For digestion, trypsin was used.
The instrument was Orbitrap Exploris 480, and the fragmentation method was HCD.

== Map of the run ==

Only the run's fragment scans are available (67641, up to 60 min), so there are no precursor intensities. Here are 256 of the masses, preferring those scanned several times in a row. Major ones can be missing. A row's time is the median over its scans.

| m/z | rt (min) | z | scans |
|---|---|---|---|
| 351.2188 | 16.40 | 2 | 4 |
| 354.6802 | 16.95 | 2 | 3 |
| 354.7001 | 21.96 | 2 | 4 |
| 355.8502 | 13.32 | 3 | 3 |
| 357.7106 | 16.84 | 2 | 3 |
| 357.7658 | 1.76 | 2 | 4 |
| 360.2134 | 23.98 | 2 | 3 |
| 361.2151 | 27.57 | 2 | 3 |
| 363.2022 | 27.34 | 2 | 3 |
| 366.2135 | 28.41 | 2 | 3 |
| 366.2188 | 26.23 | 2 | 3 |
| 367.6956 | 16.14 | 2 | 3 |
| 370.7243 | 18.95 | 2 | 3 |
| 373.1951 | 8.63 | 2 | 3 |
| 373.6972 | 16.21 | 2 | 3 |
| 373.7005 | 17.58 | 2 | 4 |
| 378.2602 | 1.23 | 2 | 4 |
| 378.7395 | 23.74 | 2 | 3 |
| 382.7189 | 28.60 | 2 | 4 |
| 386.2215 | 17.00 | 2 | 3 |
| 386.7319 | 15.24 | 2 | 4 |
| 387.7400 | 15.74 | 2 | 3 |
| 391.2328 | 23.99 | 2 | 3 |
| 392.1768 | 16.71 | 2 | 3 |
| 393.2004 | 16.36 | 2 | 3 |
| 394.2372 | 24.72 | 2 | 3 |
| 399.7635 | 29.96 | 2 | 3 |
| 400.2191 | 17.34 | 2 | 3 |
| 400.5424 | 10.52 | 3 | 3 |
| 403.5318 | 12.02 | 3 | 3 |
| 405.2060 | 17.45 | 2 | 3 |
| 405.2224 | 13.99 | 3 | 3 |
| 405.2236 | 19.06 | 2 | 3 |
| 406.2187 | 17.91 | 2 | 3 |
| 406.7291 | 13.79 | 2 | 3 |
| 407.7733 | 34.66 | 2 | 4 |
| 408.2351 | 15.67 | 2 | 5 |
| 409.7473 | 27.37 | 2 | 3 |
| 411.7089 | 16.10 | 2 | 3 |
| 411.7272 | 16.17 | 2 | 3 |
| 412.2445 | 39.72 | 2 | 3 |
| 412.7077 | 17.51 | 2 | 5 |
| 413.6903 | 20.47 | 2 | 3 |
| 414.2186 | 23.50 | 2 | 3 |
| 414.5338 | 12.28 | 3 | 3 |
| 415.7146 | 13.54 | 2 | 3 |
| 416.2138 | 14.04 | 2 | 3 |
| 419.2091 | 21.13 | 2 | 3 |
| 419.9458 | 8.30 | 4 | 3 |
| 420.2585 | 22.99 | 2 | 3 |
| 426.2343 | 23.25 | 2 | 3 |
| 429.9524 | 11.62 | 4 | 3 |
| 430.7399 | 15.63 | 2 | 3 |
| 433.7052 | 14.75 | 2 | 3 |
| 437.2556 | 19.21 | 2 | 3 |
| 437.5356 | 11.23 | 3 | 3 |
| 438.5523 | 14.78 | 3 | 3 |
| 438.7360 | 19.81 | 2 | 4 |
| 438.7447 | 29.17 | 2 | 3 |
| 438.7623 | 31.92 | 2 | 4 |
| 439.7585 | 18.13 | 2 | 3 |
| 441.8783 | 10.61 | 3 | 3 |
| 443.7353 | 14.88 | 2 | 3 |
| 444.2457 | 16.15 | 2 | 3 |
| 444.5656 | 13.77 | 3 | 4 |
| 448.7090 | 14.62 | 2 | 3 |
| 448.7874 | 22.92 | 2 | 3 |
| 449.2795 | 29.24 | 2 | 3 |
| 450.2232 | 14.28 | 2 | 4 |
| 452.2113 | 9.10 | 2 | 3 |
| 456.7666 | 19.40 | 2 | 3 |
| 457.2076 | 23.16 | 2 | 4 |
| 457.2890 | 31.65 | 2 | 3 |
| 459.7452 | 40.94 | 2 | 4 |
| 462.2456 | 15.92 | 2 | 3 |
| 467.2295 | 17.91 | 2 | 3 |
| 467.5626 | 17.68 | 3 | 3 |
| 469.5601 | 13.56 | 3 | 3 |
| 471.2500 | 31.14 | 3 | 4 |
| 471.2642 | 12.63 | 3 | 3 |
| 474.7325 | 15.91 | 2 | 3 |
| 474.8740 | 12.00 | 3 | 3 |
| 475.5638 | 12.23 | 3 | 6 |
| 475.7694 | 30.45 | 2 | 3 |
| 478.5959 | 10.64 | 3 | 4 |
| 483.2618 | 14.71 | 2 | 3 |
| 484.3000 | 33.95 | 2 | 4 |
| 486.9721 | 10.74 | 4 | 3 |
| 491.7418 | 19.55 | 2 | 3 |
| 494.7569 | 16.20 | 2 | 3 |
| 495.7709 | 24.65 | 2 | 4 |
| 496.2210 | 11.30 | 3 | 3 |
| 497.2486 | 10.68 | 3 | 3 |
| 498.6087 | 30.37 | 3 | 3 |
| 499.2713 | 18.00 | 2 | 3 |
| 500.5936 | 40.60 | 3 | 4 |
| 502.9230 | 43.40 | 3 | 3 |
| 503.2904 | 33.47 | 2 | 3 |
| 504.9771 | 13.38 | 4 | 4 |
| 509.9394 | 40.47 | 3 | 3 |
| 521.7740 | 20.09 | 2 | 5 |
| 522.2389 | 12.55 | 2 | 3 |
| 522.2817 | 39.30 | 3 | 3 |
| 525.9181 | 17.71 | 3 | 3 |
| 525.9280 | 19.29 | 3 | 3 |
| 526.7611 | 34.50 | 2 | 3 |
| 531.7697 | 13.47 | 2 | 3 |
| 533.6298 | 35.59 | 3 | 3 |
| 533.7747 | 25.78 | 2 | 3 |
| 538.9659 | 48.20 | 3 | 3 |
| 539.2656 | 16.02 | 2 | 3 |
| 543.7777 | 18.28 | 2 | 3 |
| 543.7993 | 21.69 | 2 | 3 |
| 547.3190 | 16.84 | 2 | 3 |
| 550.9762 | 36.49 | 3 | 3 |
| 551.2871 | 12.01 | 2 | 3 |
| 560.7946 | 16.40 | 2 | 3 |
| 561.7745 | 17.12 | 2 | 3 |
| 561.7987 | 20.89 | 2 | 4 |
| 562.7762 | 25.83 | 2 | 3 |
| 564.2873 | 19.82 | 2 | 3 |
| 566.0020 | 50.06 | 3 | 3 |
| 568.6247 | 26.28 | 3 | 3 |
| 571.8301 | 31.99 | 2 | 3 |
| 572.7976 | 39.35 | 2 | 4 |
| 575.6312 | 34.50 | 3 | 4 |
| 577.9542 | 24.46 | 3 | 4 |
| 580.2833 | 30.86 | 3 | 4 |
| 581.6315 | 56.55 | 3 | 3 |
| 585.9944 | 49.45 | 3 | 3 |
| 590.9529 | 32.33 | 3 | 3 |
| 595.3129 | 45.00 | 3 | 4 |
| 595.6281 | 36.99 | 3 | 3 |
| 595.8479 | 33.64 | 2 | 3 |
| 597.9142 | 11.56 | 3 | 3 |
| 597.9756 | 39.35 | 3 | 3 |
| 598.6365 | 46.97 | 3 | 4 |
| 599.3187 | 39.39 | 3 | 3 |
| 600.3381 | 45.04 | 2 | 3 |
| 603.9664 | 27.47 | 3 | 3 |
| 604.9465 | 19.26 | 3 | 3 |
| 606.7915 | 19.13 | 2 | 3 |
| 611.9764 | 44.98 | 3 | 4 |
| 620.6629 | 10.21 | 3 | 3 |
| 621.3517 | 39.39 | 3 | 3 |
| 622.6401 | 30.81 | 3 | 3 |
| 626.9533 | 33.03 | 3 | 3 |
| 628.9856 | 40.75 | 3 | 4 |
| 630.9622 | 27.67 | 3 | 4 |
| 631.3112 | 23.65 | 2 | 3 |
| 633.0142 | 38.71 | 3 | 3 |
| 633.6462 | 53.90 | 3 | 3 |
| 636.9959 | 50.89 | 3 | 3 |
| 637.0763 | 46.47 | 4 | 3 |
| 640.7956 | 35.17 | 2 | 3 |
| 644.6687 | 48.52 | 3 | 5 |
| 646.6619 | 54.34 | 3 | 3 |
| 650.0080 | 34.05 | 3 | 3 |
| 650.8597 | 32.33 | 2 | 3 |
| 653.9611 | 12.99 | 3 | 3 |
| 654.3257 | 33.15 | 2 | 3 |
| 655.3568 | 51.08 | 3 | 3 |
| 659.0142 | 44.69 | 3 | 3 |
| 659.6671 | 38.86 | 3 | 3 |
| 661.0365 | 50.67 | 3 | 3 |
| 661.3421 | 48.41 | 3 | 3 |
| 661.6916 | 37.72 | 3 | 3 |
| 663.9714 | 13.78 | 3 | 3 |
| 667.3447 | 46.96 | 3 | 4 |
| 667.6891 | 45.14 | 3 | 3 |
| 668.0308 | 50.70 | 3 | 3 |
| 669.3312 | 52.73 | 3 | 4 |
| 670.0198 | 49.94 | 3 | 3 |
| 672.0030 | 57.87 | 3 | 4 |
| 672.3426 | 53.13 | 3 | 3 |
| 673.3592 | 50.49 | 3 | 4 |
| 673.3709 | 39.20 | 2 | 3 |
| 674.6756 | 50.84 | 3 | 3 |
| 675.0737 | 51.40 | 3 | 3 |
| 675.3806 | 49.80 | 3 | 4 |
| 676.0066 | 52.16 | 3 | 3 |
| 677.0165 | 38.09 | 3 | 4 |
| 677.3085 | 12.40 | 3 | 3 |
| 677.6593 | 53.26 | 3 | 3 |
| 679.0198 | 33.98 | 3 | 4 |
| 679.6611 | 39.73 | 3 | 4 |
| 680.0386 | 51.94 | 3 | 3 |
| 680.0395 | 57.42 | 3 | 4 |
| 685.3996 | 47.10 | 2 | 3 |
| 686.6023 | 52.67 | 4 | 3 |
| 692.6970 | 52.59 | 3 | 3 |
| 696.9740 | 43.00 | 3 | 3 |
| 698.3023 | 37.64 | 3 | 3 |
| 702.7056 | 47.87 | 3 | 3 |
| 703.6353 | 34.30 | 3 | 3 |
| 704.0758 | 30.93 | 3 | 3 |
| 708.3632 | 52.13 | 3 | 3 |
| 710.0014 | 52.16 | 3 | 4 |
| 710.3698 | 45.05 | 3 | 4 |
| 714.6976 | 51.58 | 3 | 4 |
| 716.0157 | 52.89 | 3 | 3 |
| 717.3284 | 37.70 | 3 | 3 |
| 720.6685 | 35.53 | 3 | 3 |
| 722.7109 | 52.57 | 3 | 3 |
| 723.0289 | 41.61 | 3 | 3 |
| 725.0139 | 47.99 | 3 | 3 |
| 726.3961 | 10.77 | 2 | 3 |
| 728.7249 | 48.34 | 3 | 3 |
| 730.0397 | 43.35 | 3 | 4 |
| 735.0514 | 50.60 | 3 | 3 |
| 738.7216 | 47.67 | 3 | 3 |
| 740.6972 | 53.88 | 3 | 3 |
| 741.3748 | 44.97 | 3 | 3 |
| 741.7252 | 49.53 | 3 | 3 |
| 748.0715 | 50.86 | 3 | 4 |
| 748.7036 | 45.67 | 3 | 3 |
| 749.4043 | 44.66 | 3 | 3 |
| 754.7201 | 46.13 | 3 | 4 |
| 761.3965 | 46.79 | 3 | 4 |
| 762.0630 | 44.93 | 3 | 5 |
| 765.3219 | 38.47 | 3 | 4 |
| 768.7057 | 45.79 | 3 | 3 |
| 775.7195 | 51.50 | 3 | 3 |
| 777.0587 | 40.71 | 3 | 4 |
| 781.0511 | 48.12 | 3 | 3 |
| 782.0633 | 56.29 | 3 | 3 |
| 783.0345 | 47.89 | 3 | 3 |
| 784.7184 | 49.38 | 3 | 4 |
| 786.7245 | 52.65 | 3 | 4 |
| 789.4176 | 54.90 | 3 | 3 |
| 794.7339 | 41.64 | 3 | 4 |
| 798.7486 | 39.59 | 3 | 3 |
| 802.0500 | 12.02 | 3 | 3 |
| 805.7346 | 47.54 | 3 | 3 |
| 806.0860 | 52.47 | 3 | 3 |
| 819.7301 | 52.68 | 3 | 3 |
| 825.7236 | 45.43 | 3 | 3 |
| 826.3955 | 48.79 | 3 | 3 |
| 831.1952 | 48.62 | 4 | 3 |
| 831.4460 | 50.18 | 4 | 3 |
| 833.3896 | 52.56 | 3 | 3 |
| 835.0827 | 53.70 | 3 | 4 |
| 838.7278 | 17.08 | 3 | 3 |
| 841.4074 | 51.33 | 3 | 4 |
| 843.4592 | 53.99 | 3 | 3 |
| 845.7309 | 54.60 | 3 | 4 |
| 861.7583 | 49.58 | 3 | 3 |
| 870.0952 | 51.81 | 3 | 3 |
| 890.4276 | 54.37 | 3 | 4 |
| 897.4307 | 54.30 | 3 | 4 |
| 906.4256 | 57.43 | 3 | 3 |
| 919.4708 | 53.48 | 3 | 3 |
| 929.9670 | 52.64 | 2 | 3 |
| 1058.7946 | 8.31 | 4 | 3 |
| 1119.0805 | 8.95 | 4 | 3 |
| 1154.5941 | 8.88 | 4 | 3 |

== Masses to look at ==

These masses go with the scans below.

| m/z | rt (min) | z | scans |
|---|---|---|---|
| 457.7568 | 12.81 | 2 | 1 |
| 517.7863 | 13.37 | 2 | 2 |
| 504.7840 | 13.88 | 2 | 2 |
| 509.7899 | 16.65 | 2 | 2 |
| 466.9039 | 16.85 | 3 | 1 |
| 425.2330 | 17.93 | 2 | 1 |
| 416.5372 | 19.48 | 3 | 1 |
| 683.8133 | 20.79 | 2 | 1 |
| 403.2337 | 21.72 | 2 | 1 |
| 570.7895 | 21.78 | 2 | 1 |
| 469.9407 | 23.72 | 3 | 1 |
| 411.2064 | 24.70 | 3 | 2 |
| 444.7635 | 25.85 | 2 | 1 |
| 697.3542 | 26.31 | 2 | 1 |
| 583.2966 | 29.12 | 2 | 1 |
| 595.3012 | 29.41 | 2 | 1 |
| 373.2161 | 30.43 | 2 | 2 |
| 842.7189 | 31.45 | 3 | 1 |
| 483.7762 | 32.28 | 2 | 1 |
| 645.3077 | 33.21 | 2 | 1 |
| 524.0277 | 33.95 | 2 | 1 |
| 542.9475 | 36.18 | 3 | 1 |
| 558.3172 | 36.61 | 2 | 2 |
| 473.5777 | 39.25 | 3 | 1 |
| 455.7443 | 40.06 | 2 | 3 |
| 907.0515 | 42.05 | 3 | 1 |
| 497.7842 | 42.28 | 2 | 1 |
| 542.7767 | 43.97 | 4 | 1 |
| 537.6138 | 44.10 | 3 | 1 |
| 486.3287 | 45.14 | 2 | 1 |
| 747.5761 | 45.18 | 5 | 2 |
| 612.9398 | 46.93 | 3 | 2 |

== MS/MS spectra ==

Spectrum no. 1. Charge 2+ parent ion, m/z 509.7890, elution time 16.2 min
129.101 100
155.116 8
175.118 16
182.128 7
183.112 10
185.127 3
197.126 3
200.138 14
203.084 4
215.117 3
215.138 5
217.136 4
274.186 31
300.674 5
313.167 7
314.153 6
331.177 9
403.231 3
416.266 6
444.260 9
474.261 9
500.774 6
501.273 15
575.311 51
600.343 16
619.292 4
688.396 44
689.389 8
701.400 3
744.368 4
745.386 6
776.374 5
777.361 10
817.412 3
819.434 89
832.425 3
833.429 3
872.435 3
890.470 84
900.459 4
Matched peaks: y1 +R (175.118) | y2 +V (274.186) | y3 +E (403.231) | y4 +A (474.261) | y5 +T (575.311) | y6 +I (688.396) | y7 +M (819.434) | y8 +A (890.470) | b2 +KA (200.138) | b3 +M (331.177) | b4 +I (444.260) | b7 +TAE (745.386) | b2-H2O (182.128) | b2-NH3 (183.112) | b3-H2O (313.167) | b3-NH3 (314.153) | a4 (416.266) | precursor-NH3^2 (501.273) | int(IT-H2O) (197.126) | int(AM) (203.084) | int(IT) (215.138)
Peptide candidates:
1) KAMITAEVR | 99%

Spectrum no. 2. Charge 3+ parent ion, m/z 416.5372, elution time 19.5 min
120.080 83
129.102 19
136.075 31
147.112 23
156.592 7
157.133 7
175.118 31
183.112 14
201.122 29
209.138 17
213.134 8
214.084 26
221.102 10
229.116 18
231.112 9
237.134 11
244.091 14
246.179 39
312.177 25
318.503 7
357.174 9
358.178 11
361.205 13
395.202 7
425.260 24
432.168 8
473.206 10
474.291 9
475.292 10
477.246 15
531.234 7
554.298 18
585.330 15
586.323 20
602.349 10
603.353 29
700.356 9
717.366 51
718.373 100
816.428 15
Matched peaks: y1 +R (175.118) | y2 +H (312.177) | y2^2 (156.592) | y3 +L (425.260) | y3^2 (213.134) | y4 +E (554.298) | y5 +Y (717.366) | y6 +V (816.428) | y7^2 +H (477.246) | y7^3 (318.503) | b3 +FM(+15.99)H (432.168) | b4 +V (531.234) | b2-CH4SO (231.112) | precursor-CH4SO^3 (395.202) | imm F (120.080) | imm Y (136.075)
Peptide candidates:
1) FM(+15.99)HVYELHR | 99%

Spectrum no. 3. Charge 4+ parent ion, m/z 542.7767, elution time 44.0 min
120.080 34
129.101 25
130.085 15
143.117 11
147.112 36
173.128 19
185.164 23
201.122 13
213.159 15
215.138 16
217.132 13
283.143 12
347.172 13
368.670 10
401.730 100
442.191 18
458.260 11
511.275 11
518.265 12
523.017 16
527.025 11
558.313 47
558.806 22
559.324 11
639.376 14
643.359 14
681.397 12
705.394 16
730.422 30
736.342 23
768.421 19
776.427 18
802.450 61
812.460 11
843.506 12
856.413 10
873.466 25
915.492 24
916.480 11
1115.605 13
Matched peaks: y1 +K (147.112) | y5 (639.376) | y6 +E (768.421) | y7 +F (915.492) | y9 +SL (1115.605) | y9^2 (558.313) | y11^2 +AV (643.359) | b3 +KAM(+15.99) (347.172) | b6 +FQN (736.342) | b6^2 (368.670) | b7^2 +M(+15.99) (442.191) | y1-H2O (129.101) | y1-NH3 (130.085) | imm F (120.080)
Peptide candidates:
1) KAM(+15.99)FQNM(+15.99)AVSLFEHELIK | 90%

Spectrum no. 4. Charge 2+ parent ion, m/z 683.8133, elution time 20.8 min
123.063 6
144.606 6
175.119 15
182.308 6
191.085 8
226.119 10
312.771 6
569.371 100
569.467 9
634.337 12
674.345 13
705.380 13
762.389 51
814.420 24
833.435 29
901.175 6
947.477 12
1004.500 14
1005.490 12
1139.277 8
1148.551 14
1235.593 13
Matched peaks: y1 +R (175.119) | y5 (634.337) | y6 +A (705.380) | y7 +G (762.389) | y8 +A (833.435) | y9 +N (947.477) | y10 +G (1004.500) | y12 +GS (1148.551) | y13 +S (1235.593) | a2 (191.085)
Peptide candidates:
1) MSGSGNAGATNMLR | 99%

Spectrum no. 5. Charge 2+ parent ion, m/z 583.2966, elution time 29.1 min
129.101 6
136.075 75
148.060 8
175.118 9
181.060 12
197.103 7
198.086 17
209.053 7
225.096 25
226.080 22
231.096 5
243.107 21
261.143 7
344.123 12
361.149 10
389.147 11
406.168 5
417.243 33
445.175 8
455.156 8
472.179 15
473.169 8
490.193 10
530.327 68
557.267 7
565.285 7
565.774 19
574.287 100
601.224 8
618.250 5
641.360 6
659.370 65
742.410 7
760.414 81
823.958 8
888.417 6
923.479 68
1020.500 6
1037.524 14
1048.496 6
Matched peaks: y1 +E (148.060) | y2 +I (261.143) | y3 +R (417.243) | y4 +I (530.327) | y5 +E (659.370) | y6 +T (760.414) | y7 +Y (923.479) | y8 +N (1037.524) | b2 +QN (243.107) | b3 +Y (406.168) | y5-H2O (641.360) | y6-H2O (742.410) | y8-NH3 (1020.500) | b2-H2O (225.096) | b2-NH3 (226.080) | b3-NH3 (389.147) | b4-NH3 (490.193) | b5-H2O (618.250) | b7-NH3 (888.417) | precursor-H2O^2 (574.287) | int(TE) (231.096) | imm Y (136.075)
Peptide candidates:
1) QNYTEIRIE | 99%

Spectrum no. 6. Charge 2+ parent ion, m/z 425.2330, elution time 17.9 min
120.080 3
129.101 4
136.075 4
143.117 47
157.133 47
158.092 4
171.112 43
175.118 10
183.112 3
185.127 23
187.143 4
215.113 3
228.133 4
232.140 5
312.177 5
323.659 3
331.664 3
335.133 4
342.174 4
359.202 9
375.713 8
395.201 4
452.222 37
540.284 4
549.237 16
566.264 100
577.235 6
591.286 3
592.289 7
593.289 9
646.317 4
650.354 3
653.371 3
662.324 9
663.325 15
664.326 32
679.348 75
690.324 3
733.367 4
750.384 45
Matched peaks: y1 +R (175.118) | y2 +G (232.140) | y3 +Y (395.201) | y4 +G (452.222) | y5 +N (566.264) | y6 +I (679.348) | y7 +A (750.384) | b2 +VA (171.112) | y1-NH3 (158.092) | y2-NH3 (215.113) | y5-NH3 (549.237) | y6-NH3 (662.324) | y6-NH3^2 (331.664) | a2 (143.117) | int(AI-CO) (157.133) | int(AI) (185.127) | int(IN) (228.133) | int(NGY) (335.133) | imm Y (136.075)
Peptide candidates:
1) VAINGYGR | 85%
2) VALNGYGR | 15%
These differ only by I and L, which have the same mass.

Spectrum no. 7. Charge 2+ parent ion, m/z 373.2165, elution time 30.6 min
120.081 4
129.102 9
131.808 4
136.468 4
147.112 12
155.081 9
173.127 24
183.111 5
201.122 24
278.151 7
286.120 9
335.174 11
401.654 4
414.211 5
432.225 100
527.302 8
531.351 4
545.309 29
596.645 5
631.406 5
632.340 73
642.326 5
Matched peaks: y1 +K (147.112) | y2 +M (278.151) | y3 +G (335.174) | y4 +P (432.225) | y5 +L (545.309) | y6 +S (632.340) | b2 +LS (201.122) | y1-H2O (129.102) | b2-H2O (183.111) | a2 (173.127) | int(PG) (155.081) | int(PGM) (286.120)
Peptide candidates:
1) LSLPGMK | 99%

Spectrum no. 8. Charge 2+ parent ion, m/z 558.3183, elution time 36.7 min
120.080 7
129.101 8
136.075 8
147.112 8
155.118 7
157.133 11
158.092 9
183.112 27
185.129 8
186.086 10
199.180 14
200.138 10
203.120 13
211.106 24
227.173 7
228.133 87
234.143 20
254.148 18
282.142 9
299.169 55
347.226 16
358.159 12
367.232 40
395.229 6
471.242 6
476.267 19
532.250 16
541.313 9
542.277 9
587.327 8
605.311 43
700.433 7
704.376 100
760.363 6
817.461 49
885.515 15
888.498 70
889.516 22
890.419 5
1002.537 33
Matched peaks: y1 +K (147.112) | y2 +S (234.143) | y3 +L (347.226) | y4 +E (476.267) | y5 +E (605.311) | y6 +V (704.376) | y7 +L (817.461) | y8 +A (888.498) | y9 +N (1002.537) | b2 +LN (228.133) | b3 +A (299.169) | y1-H2O (129.101) | b2-NH3 (211.106) | b3-NH3 (282.142) | b4-NH3 (395.229) | a2 (200.138) | int(AL-CO) (157.133) | int(NA-CO) (158.092) | int(AL) (185.129) | int(NA) (186.086) | int(VEE) (358.159) | int(LVEE) (471.242)
Peptide candidates:
1) LNALVEELSK | 99%

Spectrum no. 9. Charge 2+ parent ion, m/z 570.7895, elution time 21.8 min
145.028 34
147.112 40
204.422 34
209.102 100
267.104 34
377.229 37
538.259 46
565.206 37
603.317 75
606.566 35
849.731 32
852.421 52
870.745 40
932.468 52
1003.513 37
Matched peaks: y1 +K (147.112) | y5 (603.317) | y8 +SEI (932.468) | y9 +A (1003.513) | b2 +HA (209.102) | b5 +SEI (538.259)
Peptide candidates:
1) HASEIPEVMK | 99%

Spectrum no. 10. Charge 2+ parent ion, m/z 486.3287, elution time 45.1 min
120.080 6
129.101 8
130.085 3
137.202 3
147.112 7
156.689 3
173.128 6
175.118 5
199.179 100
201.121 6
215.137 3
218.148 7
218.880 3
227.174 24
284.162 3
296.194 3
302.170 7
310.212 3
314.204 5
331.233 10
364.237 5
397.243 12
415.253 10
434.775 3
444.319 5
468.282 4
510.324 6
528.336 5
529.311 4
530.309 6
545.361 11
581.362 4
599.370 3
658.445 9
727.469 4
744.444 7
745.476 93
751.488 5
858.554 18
Matched peaks: y1 +K (147.112) | y2 +A (218.148) | y3 +L (331.233) | y4 +L (444.319) | y5 +T (545.361) | y6 +L (658.445) | y7 +S (745.476) | y8 +L (858.554) | b2 +LL (227.174) | b3 +S (314.204) | b5 +LT (528.336) | y1-H2O (129.101) | y1-NH3 (130.085) | y2-NH3 (201.121) | y7-H2O (727.469) | y7-H2O^2 (364.237) | b3-H2O (296.194) | b5-H2O (510.324) | a2 (199.179) | int(LT) (215.137) | int(SLT) (302.170) | int(LSLT) (415.253)
Peptide candidates:
1) LLSLTLLAK | 99%

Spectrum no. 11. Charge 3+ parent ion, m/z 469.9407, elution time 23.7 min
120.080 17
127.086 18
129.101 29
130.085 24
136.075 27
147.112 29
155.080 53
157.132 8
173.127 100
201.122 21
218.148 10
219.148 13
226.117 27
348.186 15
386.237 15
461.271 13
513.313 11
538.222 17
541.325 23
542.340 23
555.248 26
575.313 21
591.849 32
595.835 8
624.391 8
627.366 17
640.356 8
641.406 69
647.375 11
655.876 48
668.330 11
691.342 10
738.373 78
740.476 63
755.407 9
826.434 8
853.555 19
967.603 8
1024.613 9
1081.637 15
Matched peaks: y1 +K (147.112) | y2 +A (218.148) | y4 +PA (386.237) | y5 +R (542.340) | y6 +V (641.406) | y7 +V (740.476) | y8 +L (853.555) | y9 +N (967.603) | y10 +G (1024.613) | y11 +G (1081.637) | y11^2 (541.325) | y12^2 +T (591.849) | y13^2 +A (627.366) | y14^2 +G (655.876) | b2 +PG (155.080) | b3 +A (226.117) | b7 (555.248) | b8 +L (668.330) | b13^2 (595.835) | y1-H2O (129.101) | y1-NH3 (130.085) | y2-NH3 (201.122) | b7-NH3 (538.222) | a2 (127.086)
Peptide candidates:
1) PGATGGNLVVRPAAK | 99%

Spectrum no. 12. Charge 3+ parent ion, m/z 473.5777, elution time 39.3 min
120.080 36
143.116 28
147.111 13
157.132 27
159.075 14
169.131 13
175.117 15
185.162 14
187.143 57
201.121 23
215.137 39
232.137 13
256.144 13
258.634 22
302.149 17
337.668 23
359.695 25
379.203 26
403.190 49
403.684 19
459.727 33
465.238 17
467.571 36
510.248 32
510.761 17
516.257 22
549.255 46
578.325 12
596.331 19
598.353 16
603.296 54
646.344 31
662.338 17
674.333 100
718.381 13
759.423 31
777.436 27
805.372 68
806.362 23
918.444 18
Matched peaks: y1 +R (175.117) | y2 +G (232.137) | y3 +F (379.203) | y4 +H (516.257) | y4^2 (258.634) | y5 +S (603.296) | y5^2 (302.149) | y6 +A (674.333) | y6^2 (337.668) | y7 +M (805.372) | y7^2 (403.190) | y8 +L (918.444) | y8^2 (459.727) | y9^2 +T (510.248) | b6-H2O (596.331) | precursor-H2O^3 (467.571) | int(SA) (159.075) | int(LT-CO) (187.143) | int(LT) (215.137) | imm F (120.080)
Peptide candidates:
1) QSALTLMASHFGR | 99%

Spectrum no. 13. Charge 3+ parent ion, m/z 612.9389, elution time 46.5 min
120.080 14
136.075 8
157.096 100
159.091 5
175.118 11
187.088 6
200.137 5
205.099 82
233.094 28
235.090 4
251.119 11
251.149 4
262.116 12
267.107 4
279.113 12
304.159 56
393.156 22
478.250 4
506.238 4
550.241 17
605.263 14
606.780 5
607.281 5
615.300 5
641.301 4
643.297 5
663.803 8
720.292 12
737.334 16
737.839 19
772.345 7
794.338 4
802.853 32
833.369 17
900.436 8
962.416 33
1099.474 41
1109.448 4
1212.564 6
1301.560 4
Matched peaks: y1 +R (175.118) | y2 +E (304.159) | y4 +WD (605.263) | y5 +D (720.292) | y6 +L (833.369) | y7 +E (962.416) | y8 +H (1099.474) | y8^2 (550.241) | y9 +I (1212.564) | y9^2 (606.780) | y10^2 +N (663.803) | y11^2 +F (737.334) | y12^2 +M (802.853) | b2 +TM (233.094) | y12-NH3^2 (794.338) | a2 (205.099) | int(MF-CO) (251.119) | int(IH) (251.149) | int(FN) (262.116) | int(HE) (267.107) | int(MF) (279.113) | int(MFN) (393.156) | int(MFNI) (506.238) | imm F (120.080) | imm W (159.091) | y9^2 M+1 (607.281) | y11^2 M+1 (737.839)
Peptide candidates:
1) TMMFNIHELDWDER | 99%

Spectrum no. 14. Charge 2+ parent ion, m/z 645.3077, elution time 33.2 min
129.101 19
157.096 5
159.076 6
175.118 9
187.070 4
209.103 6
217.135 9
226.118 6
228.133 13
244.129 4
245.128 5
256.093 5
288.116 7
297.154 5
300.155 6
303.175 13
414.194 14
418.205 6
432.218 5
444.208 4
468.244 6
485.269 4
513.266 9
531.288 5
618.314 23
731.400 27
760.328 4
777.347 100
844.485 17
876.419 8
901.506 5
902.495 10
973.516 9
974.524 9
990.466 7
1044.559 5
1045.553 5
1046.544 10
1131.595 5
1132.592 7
Matched peaks: y1 +R (175.118) | y3 +AG (303.175) | y4 +D (418.205) | y7 +PFD (777.347) | y8 +V (876.419) | y9 +N (990.466) | b2 +AD (187.070) | b3 +L (300.155) | b4 +N (414.194) | b5 +V (513.266) | y7-NH3 (760.328) | a2 (159.076) | a5 (485.269) | int(PF-CO) (217.135) | int(LN) (228.133) | int(PF) (245.128)
Peptide candidates:
1) ADLNVPFDDAGR | 99%

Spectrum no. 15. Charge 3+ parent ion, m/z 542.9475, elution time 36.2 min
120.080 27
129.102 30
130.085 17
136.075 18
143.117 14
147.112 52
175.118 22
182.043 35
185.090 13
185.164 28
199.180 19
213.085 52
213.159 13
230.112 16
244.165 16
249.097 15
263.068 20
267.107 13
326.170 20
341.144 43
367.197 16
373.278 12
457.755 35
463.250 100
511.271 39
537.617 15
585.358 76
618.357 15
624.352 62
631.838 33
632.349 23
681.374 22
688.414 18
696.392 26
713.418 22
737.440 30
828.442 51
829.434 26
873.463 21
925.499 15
Matched peaks: y1 +R (175.118) | y4 +AQH (511.271) | y5 +I (624.352) | y6 +L (737.440) | b2 +DM(+15.99) (263.068)
Peptide candidates:
1) DM(+15.99)TAVENLLIAQHR | 90%

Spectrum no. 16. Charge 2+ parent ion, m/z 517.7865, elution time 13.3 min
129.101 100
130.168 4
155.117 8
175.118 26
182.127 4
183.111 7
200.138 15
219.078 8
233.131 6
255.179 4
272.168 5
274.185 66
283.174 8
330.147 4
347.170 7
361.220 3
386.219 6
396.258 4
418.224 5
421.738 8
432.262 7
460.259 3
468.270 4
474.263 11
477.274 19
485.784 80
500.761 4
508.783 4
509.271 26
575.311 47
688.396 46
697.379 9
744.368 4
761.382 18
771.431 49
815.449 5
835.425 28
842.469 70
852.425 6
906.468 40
Against scan 1, the neutral mass is about 16.00 Da heavier. Recurring here: scan 1's b2, y1, y2, y4, y5 and y6. Shifted by that mass: scan 1's b3 to 347.170, b4 to 460.259, b7 to 761.382, y7 to 835.425, y8 to 906.468.
Matched peaks: y1 +R (175.118) | y2 +V (274.185) | y4 +AE (474.263) | y5 +T (575.311) | y6 +I (688.396) | y7 +M(+15.99) (835.425) | y7^2 (418.224) | y8 +A (906.468) | b2 +KA (200.138) | b3 +M(+15.99) (347.170) | b4 +I (460.259) | b7 +TAE (761.382) | y7-CH4SO (771.431) | y7-CH4SO^2 (386.219) | y8-CH4SO (842.469) | b2-H2O (182.127) | b2-NH3 (183.111) | b3-CH4SO (283.174) | b3-NH3 (330.147) | b4-CH4SO (396.258) | b7-CH4SO (697.379) | a4 (432.262) | precursor-CH4SO^2 (485.784) | precursor-H2O^2 (508.783) | precursor-NH3^2 (509.271) | int(AM(+15.99)) (219.078)
Peptide candidates:
1) KAM(+15.99)ITAEVR | 99%

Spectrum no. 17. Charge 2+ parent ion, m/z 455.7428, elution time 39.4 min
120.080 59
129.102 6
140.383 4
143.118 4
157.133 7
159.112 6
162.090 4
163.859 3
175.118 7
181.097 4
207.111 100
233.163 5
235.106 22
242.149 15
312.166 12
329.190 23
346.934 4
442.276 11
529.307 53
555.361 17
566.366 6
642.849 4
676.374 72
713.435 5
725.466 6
Matched peaks: y1 +R (175.118) | y3 +PG (329.190) | y4 +L (442.276) | y5 +S (529.307) | y6 +F (676.374) | b2 +SF (235.106) | y3-NH3 (312.166) | a2 (207.111) | imm F (120.080)
Peptide candidates:
1) SFFSLPGR | 99%

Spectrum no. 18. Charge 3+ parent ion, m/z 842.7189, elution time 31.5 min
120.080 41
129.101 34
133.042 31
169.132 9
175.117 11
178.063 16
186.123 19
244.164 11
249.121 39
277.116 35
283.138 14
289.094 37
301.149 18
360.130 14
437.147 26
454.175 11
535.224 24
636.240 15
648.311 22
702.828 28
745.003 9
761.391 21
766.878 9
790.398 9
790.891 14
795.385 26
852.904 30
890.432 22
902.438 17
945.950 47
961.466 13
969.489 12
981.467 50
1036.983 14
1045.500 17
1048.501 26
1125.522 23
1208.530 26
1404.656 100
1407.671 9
Matched peaks: y1 +R (175.117) | y4 +C(+57.02)AE (535.224) | y5 +I (648.311) | y6 +I (761.391) | y7 +E (890.432) | y8 +A (961.466) | y9 +S (1048.501) | y10 +C(+57.02) (1208.530) | y12 +PV (1404.656) | y12^2 (702.828) | y13^2 +K (766.878) | y14^2 +G (795.385) | y15^2 +D (852.904) | y16^2 +V (902.438) | y17^2 +S (945.950) | y18^2 +A (981.467) | y19^2 +Q (1045.500) | y20^2 +C(+57.02) (1125.522) | b2 +FE (277.116) | b3 +C(+57.02) (437.147) | b5 +QA (636.240) | y19-NH3^2 (1036.983) | a2 (249.121) | int(GK) (186.123) | int(C(+57.02)Q) (289.094) | int(DGK) (301.149) | int(C(+57.02)QA) (360.130) | imm F (120.080) | imm C(cam) (133.042)
Peptide candidates:
1) FEC(+57.02)QASVDGKPVC(+57.02)SAEIIC(+57.02)AER | 99%

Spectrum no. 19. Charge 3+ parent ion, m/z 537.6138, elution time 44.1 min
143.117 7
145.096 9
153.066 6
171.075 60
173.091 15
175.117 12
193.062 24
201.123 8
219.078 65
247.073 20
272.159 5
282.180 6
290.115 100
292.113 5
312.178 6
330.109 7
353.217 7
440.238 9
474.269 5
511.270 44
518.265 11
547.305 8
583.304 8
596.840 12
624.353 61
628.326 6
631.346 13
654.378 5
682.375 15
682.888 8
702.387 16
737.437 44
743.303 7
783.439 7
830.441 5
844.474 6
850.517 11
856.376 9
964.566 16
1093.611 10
Compared with scan 15, this peptide measures about 16.00 Da lighter. Recurring here: scan 15's y1, y4, y5 and y6. Moved by the same mass: that scan's b2 to 247.073.
Matched peaks: y1 +R (175.117) | y2 +H (312.178) | y3 +Q (440.238) | y4 +A (511.270) | y5 +I (624.353) | y6 +L (737.437) | y7 +L (850.517) | y8 +N (964.566) | y9 +E (1093.611) | y9^2 (547.305) | y10^2 +V (596.840) | y12^2 +TA (682.888) | b2 +DM (247.073) | y8-NH3^2 (474.269) | b3-H2O (330.109) | b7-H2O (743.303) | b8-H2O (856.376) | a2 (219.078) | int(TA-CO) (145.096) | int(TA) (173.091) | int(TAV) (272.159)
Peptide candidates:
1) DMTAVENLLIAQHR | 99%

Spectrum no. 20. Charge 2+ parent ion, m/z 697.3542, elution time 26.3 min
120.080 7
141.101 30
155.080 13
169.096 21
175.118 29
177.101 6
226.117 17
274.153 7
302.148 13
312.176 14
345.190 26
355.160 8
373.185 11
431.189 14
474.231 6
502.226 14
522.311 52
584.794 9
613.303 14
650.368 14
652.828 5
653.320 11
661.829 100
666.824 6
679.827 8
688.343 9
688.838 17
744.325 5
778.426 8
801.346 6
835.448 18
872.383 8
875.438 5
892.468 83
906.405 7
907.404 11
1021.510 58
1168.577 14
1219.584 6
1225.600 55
Matched peaks: y1 +R (175.118) | y2 +H (312.176) | y4 +PL (522.311) | y5 +Q (650.368) | y6 +Q (778.426) | y7 +G (835.448) | y8 +G (892.468) | y9 +E (1021.510) | y10 +F (1168.577) | y10^2 (584.794) | y11 +G (1225.600) | y11^2 (613.303) | y12^2 +P (661.829) | b2 +AP (169.096) | b3 +G (226.117) | b4 +F (373.185) | b5 +E (502.226) | b8 +GGQ (744.325) | b9 +Q (872.383) | b12 +PLH (1219.584) | y8-NH3 (875.438) | y12-H2O^2 (652.828) | y12-NH3^2 (653.320) | a2 (141.101) | a4 (345.190) | a5 (474.231) | precursor-H2O^2 (688.343) | precursor-NH3^2 (688.838) | int(PG) (155.080) | int(PGF) (302.148) | int(PGFE) (431.189) | imm F (120.080)
Peptide candidates:
1) APGFEGGQQPLHR | 99%

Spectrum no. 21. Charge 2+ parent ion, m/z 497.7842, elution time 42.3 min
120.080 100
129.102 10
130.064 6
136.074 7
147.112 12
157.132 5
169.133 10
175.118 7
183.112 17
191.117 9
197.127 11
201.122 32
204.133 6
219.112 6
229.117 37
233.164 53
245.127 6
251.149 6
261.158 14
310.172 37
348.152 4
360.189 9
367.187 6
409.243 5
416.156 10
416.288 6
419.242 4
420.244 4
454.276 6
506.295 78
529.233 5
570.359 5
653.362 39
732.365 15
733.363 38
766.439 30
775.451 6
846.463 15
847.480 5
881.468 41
Matched peaks: y1 +K (147.112) | y2 +Y (310.172) | y3 +V (409.243) | y4 +P (506.295) | y5 +F (653.362) | y6 +I (766.439) | y7 +D (881.468) | b2 +LD (229.117) | y1-H2O (129.102) | a2 (201.122) | int(PV-CO) (169.133) | int(PV) (197.127) | int(IF-CO) (233.164) | int(FP) (245.127) | int(IF) (261.158) | int(PVY) (360.189) | imm F (120.080) | imm Y (136.074)
Peptide candidates:
1) LDIFPVYK | 99%

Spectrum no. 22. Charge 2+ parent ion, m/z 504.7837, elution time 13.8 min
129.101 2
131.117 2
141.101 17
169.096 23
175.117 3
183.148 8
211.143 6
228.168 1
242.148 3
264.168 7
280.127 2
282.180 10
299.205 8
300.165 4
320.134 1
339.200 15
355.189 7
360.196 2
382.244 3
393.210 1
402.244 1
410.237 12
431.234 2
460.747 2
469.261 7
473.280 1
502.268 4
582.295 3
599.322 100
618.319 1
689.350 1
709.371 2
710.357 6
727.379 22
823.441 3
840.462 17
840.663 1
Matched peaks: y1 +R (175.117) | y3 +NA (360.196) | y4 +A (431.234) | y5 +A (502.268) | y6 +P (599.322) | y6^2 (300.165) | y7 +Q (727.379) | y8 +L (840.462) | y9^2 +P (469.261) | b2 +AP (169.096) | b3 +L (282.180) | b4 +Q (410.237) | y6-NH3 (582.295) | y7-NH3 (710.357) | y8-NH3 (823.441) | y9-NH3^2 (460.747) | b3-H2O (264.168) | b4-NH3 (393.210) | a2 (141.101) | a4 (382.244) | int(PL-CO) (183.148) | int(PL) (211.143) | int(LQ) (242.148) | int(PLQ) (339.200)
Peptide candidates:
1) APLQPAANAR | 99%

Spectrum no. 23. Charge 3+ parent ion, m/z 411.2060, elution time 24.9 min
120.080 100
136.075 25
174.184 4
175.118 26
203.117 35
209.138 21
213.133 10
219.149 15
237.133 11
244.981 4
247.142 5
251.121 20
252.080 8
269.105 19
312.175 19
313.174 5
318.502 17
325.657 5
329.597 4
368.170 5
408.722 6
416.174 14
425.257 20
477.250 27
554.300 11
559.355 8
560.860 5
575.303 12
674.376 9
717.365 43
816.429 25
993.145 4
Relative to scan 2, the neutral mass is about 15.99 Da lighter. Recurring here: that scan's y2, y3, y3^2, y4, y5, y6, y7^2 and y7^3. Shifted by that mass: scan 2's b3 to 416.174.
Matched peaks: y1 +R (175.118) | y2 +H (312.175) | y3 +L (425.257) | y3^2 (213.133) | y4 +E (554.300) | y5 +Y (717.365) | y6 +V (816.429) | y6^2 (408.722) | y7^2 +H (477.250) | y7^3 (318.502) | b3 +FMH (416.174) | a2 (251.121) | int(HV-CO) (209.138) | int(HV) (237.133) | int(MH) (269.105) | int(MHV) (368.170) | imm F (120.080) | imm Y (136.075)
Peptide candidates:
1) FMHVYELHR | 99%

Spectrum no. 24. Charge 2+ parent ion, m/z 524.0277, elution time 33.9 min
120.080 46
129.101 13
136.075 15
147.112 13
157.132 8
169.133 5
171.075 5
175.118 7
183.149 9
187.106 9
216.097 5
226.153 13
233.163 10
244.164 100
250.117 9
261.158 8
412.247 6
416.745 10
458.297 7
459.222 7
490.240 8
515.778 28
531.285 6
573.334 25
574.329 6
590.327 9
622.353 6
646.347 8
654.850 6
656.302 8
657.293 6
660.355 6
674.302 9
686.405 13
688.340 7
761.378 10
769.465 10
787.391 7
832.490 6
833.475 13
Matched peaks: nothing assigned
Peptide candidates: not identified

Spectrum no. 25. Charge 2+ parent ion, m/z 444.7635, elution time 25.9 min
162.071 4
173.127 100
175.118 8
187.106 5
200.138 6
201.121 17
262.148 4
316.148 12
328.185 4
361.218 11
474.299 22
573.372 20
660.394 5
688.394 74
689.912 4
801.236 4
Matched peaks: y1 +R (175.118) | y2 +S (262.148) | y3 +V (361.218) | y4 +I (474.299) | y5 +V (573.372) | y6 +D (688.394) | b2 +SI (201.121) | b3 +D (316.148) | a2 (173.127) | int(VS) (187.106) | int(IDV) (328.185)
Peptide candidates:
1) SIDVIVSR | 90%

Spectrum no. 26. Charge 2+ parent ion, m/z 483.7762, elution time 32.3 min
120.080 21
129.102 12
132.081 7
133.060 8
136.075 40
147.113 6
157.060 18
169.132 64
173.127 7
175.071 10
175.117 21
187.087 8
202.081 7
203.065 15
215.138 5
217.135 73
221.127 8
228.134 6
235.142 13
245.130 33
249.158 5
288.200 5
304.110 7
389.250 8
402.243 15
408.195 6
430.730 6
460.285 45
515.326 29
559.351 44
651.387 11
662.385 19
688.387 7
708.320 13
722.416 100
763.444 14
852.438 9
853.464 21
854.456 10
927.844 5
Matched peaks: y1 +R (175.117) | y3 +IT (389.250) | y4 +A (460.285) | y5 +V (559.351) | y6 +Y (722.416) | y7 +M (853.464) | b2 +LM (245.130) | b3 +Y (408.195) | a2 (217.135) | int(IT) (215.138) | imm Y (136.075)
Peptide candidates:
1) LMYVAITR | 99%

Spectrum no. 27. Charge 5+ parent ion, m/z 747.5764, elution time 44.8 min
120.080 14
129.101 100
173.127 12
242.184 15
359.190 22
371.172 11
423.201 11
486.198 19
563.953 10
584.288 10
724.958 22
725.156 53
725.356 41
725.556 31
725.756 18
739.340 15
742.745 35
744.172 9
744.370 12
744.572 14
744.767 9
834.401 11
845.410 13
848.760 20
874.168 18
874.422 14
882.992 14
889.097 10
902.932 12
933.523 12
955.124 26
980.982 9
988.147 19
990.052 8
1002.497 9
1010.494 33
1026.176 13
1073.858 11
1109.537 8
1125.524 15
Matched peaks: y5 (584.288) | y8 +GGF (845.410) | y8^2 (423.201) | y15^3 (563.953) | y16^2 +D (902.932) | y18^2 +GV (980.982) | y23^3 (834.401) | y26^3 +AQY (955.124) | y27^3 +V (988.147) | y30^3 +GSL (1073.858) | y34^5 (724.958) | b2 +IK (242.184) | precursor-NH3^5 (744.172) | int(TGSL) (359.190) | imm F (120.080) | y34^5 M+1 (725.156) | y34^5 M+2 (725.356) | y34^5 M+3 (725.556) | precursor-NH3^5 M+1 (744.370) | precursor-NH3^5 M+2 (744.572) | precursor-NH3^5 M+3 (744.767)
Peptide candidates:
1) IKGDTGSLVAQYHFGQAGVDSLRPYVEGGFGHQSR | 90%

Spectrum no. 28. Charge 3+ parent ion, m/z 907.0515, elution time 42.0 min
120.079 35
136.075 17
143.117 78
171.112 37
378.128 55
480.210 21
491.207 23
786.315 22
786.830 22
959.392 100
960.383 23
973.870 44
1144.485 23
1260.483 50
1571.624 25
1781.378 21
Matched peaks: nothing assigned
Peptide candidates: unidentified

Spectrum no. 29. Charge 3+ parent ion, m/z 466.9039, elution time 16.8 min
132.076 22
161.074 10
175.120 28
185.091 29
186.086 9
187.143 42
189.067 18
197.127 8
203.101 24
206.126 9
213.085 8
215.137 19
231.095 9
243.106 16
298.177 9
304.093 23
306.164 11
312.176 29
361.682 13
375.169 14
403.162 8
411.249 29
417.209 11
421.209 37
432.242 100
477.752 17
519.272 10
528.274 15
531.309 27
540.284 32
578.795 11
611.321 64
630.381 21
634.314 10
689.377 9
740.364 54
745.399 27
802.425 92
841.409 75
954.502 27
Matched peaks: y1 +R (175.120) | y2 +H (312.176) | y3 +V (411.249) | y3^2 (206.126) | y4 +E (540.284) | y5 +A (611.321) | y5^2 (306.164) | y6 +E (740.364) | y7 +T (841.409) | y7^2 (421.209) | y8 +L (954.502) | y8^2 (477.752) | y9^2 +T (528.274) | y10^2 +T (578.795) | b3 +GGQ (243.106) | y6-H2O^2 (361.682) | y9-H2O^2 (519.272) | y11-NH3^2 (634.314) | int(TT-H2O) (185.091) | int(GQ) (186.086) | int(TL-CO) (187.143) | int(TL-H2O) (197.127) | int(TT) (203.101) | int(TE-H2O) (213.085) | int(TL) (215.137) | int(TE) (231.095)
Peptide candidates:
1) GGQTTLTEAEVHR | 99%

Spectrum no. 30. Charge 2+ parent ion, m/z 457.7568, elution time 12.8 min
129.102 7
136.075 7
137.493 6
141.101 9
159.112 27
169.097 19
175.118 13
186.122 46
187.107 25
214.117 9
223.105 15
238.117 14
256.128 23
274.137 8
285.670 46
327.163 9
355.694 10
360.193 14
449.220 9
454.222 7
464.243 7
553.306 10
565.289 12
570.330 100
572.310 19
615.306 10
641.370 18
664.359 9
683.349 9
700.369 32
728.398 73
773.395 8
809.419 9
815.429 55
Matched peaks: y1 +R (175.118) | y3 +GQ (360.193) | y5 +PI (570.330) | y5^2 (285.670) | y6 +A (641.370) | y7 +S (728.398) | y8 +S (815.429) | b2 +VS (187.107) | b3 +S (274.137) | y5-NH3 (553.306) | y7-H2O^2 (355.694) | b2-H2O (169.097) | b3-H2O (256.128) | b4-H2O (327.163) | a2 (159.112)
Peptide candidates:
1) VSSAPIGQR | 99%

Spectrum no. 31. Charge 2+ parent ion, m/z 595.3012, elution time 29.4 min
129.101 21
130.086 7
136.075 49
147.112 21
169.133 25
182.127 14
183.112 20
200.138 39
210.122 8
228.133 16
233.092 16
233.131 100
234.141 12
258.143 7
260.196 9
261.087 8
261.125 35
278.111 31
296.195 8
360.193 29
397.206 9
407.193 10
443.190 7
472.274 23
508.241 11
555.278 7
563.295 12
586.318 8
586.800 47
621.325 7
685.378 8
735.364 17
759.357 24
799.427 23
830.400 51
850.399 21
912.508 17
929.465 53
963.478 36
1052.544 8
Matched peaks: y1 +K (147.112) | y2 +S (234.141) | y3 +Y (397.206) | y5 +SA (555.278) | y7 +GF (759.357) | y8 +A (830.400) | y9 +V (929.465) | b2 +M(+15.99)I (261.125) | b3 +V (360.193) | y1-H2O (129.101) | y1-NH3 (130.086) | y8-NH3^2 (407.193) | b3-CH4SO (296.195) | a2 (233.131) | precursor-CH4SO^2 (563.295) | int(VAG) (228.133) | imm Y (136.075)
Peptide candidates:
1) M(+15.99)IVAGFSAYSK | 99%

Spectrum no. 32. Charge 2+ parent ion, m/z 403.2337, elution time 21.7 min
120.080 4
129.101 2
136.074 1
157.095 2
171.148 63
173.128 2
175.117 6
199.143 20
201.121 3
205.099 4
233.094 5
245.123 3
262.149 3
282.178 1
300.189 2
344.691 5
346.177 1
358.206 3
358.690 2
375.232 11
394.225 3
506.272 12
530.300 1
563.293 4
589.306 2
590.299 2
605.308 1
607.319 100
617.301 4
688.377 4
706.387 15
Matched peaks: y1 +R (175.117) | y2 +S (262.149) | y3 +L (375.232) | y4 +M (506.272) | y5 +T (607.319) | y6 +V (706.387) | b2 +VV (199.143) | b3 +T (300.189) | y2-NH3 (245.123) | y3-NH3 (358.206) | y5-H2O (589.306) | y6-H2O (688.377) | y6-H2O^2 (344.691) | b3-H2O (282.178) | a2 (171.148) | precursor-H2O^2 (394.225) | int(VT-CO) (173.128) | int(VT) (201.121) | int(TM-CO) (205.099) | int(TM) (233.094) | int(TML) (346.177)
Peptide candidates:
1) VVTMLSR | 99%

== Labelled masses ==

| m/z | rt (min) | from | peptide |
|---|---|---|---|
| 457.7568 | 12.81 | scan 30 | VSSAPIGQR |
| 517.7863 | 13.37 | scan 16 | KAM(+15.99)ITAEVR |
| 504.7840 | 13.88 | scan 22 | APLQPAANAR |
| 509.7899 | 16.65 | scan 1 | KAMITAEVR |
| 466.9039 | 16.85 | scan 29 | GGQTTLTEAEVHR |
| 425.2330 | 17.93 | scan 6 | VAINGYGR |
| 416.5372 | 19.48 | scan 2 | FM(+15.99)HVYELHR |
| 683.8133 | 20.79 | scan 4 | MSGSGNAGATNMLR |
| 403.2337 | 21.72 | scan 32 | VVTMLSR |
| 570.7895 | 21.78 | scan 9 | HASEIPEVMK |
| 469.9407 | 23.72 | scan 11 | PGATGGNLVVRPAAK |
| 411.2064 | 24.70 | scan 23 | FMHVYELHR |
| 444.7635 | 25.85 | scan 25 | SIDVIVSR |
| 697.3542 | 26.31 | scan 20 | APGFEGGQQPLHR |
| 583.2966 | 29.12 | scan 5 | QNYTEIRIE |
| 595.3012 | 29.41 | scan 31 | M(+15.99)IVAGFSAYSK |
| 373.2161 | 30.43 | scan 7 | LSLPGMK |
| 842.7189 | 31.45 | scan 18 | FEC(+57.02)QASVDGKPVC(+57.02)SAEIIC(+57.02)AER |
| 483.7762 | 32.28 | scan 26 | LMYVAITR |
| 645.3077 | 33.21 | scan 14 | ADLNVPFDDAGR |
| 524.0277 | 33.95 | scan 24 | no label |
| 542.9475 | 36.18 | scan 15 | DM(+15.99)TAVENLLIAQHR |
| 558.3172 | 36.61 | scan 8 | LNALVEELSK |
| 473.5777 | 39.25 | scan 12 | QSALTLMASHFGR |
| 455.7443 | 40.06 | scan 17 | SFFSLPGR |
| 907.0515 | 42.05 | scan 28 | no label |
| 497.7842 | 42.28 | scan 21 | LDIFPVYK |
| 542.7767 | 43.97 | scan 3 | KAM(+15.99)FQNM(+15.99)AVSLFEHELIK |
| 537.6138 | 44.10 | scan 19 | DMTAVENLLIAQHR |
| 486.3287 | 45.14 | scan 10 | LLSLTLLAK |
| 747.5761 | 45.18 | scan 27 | IKGDTGSLVAQYHFGQAGVDSLRPYVEGGFGHQSR |
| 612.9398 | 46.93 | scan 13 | TMMFNIHELDWDER |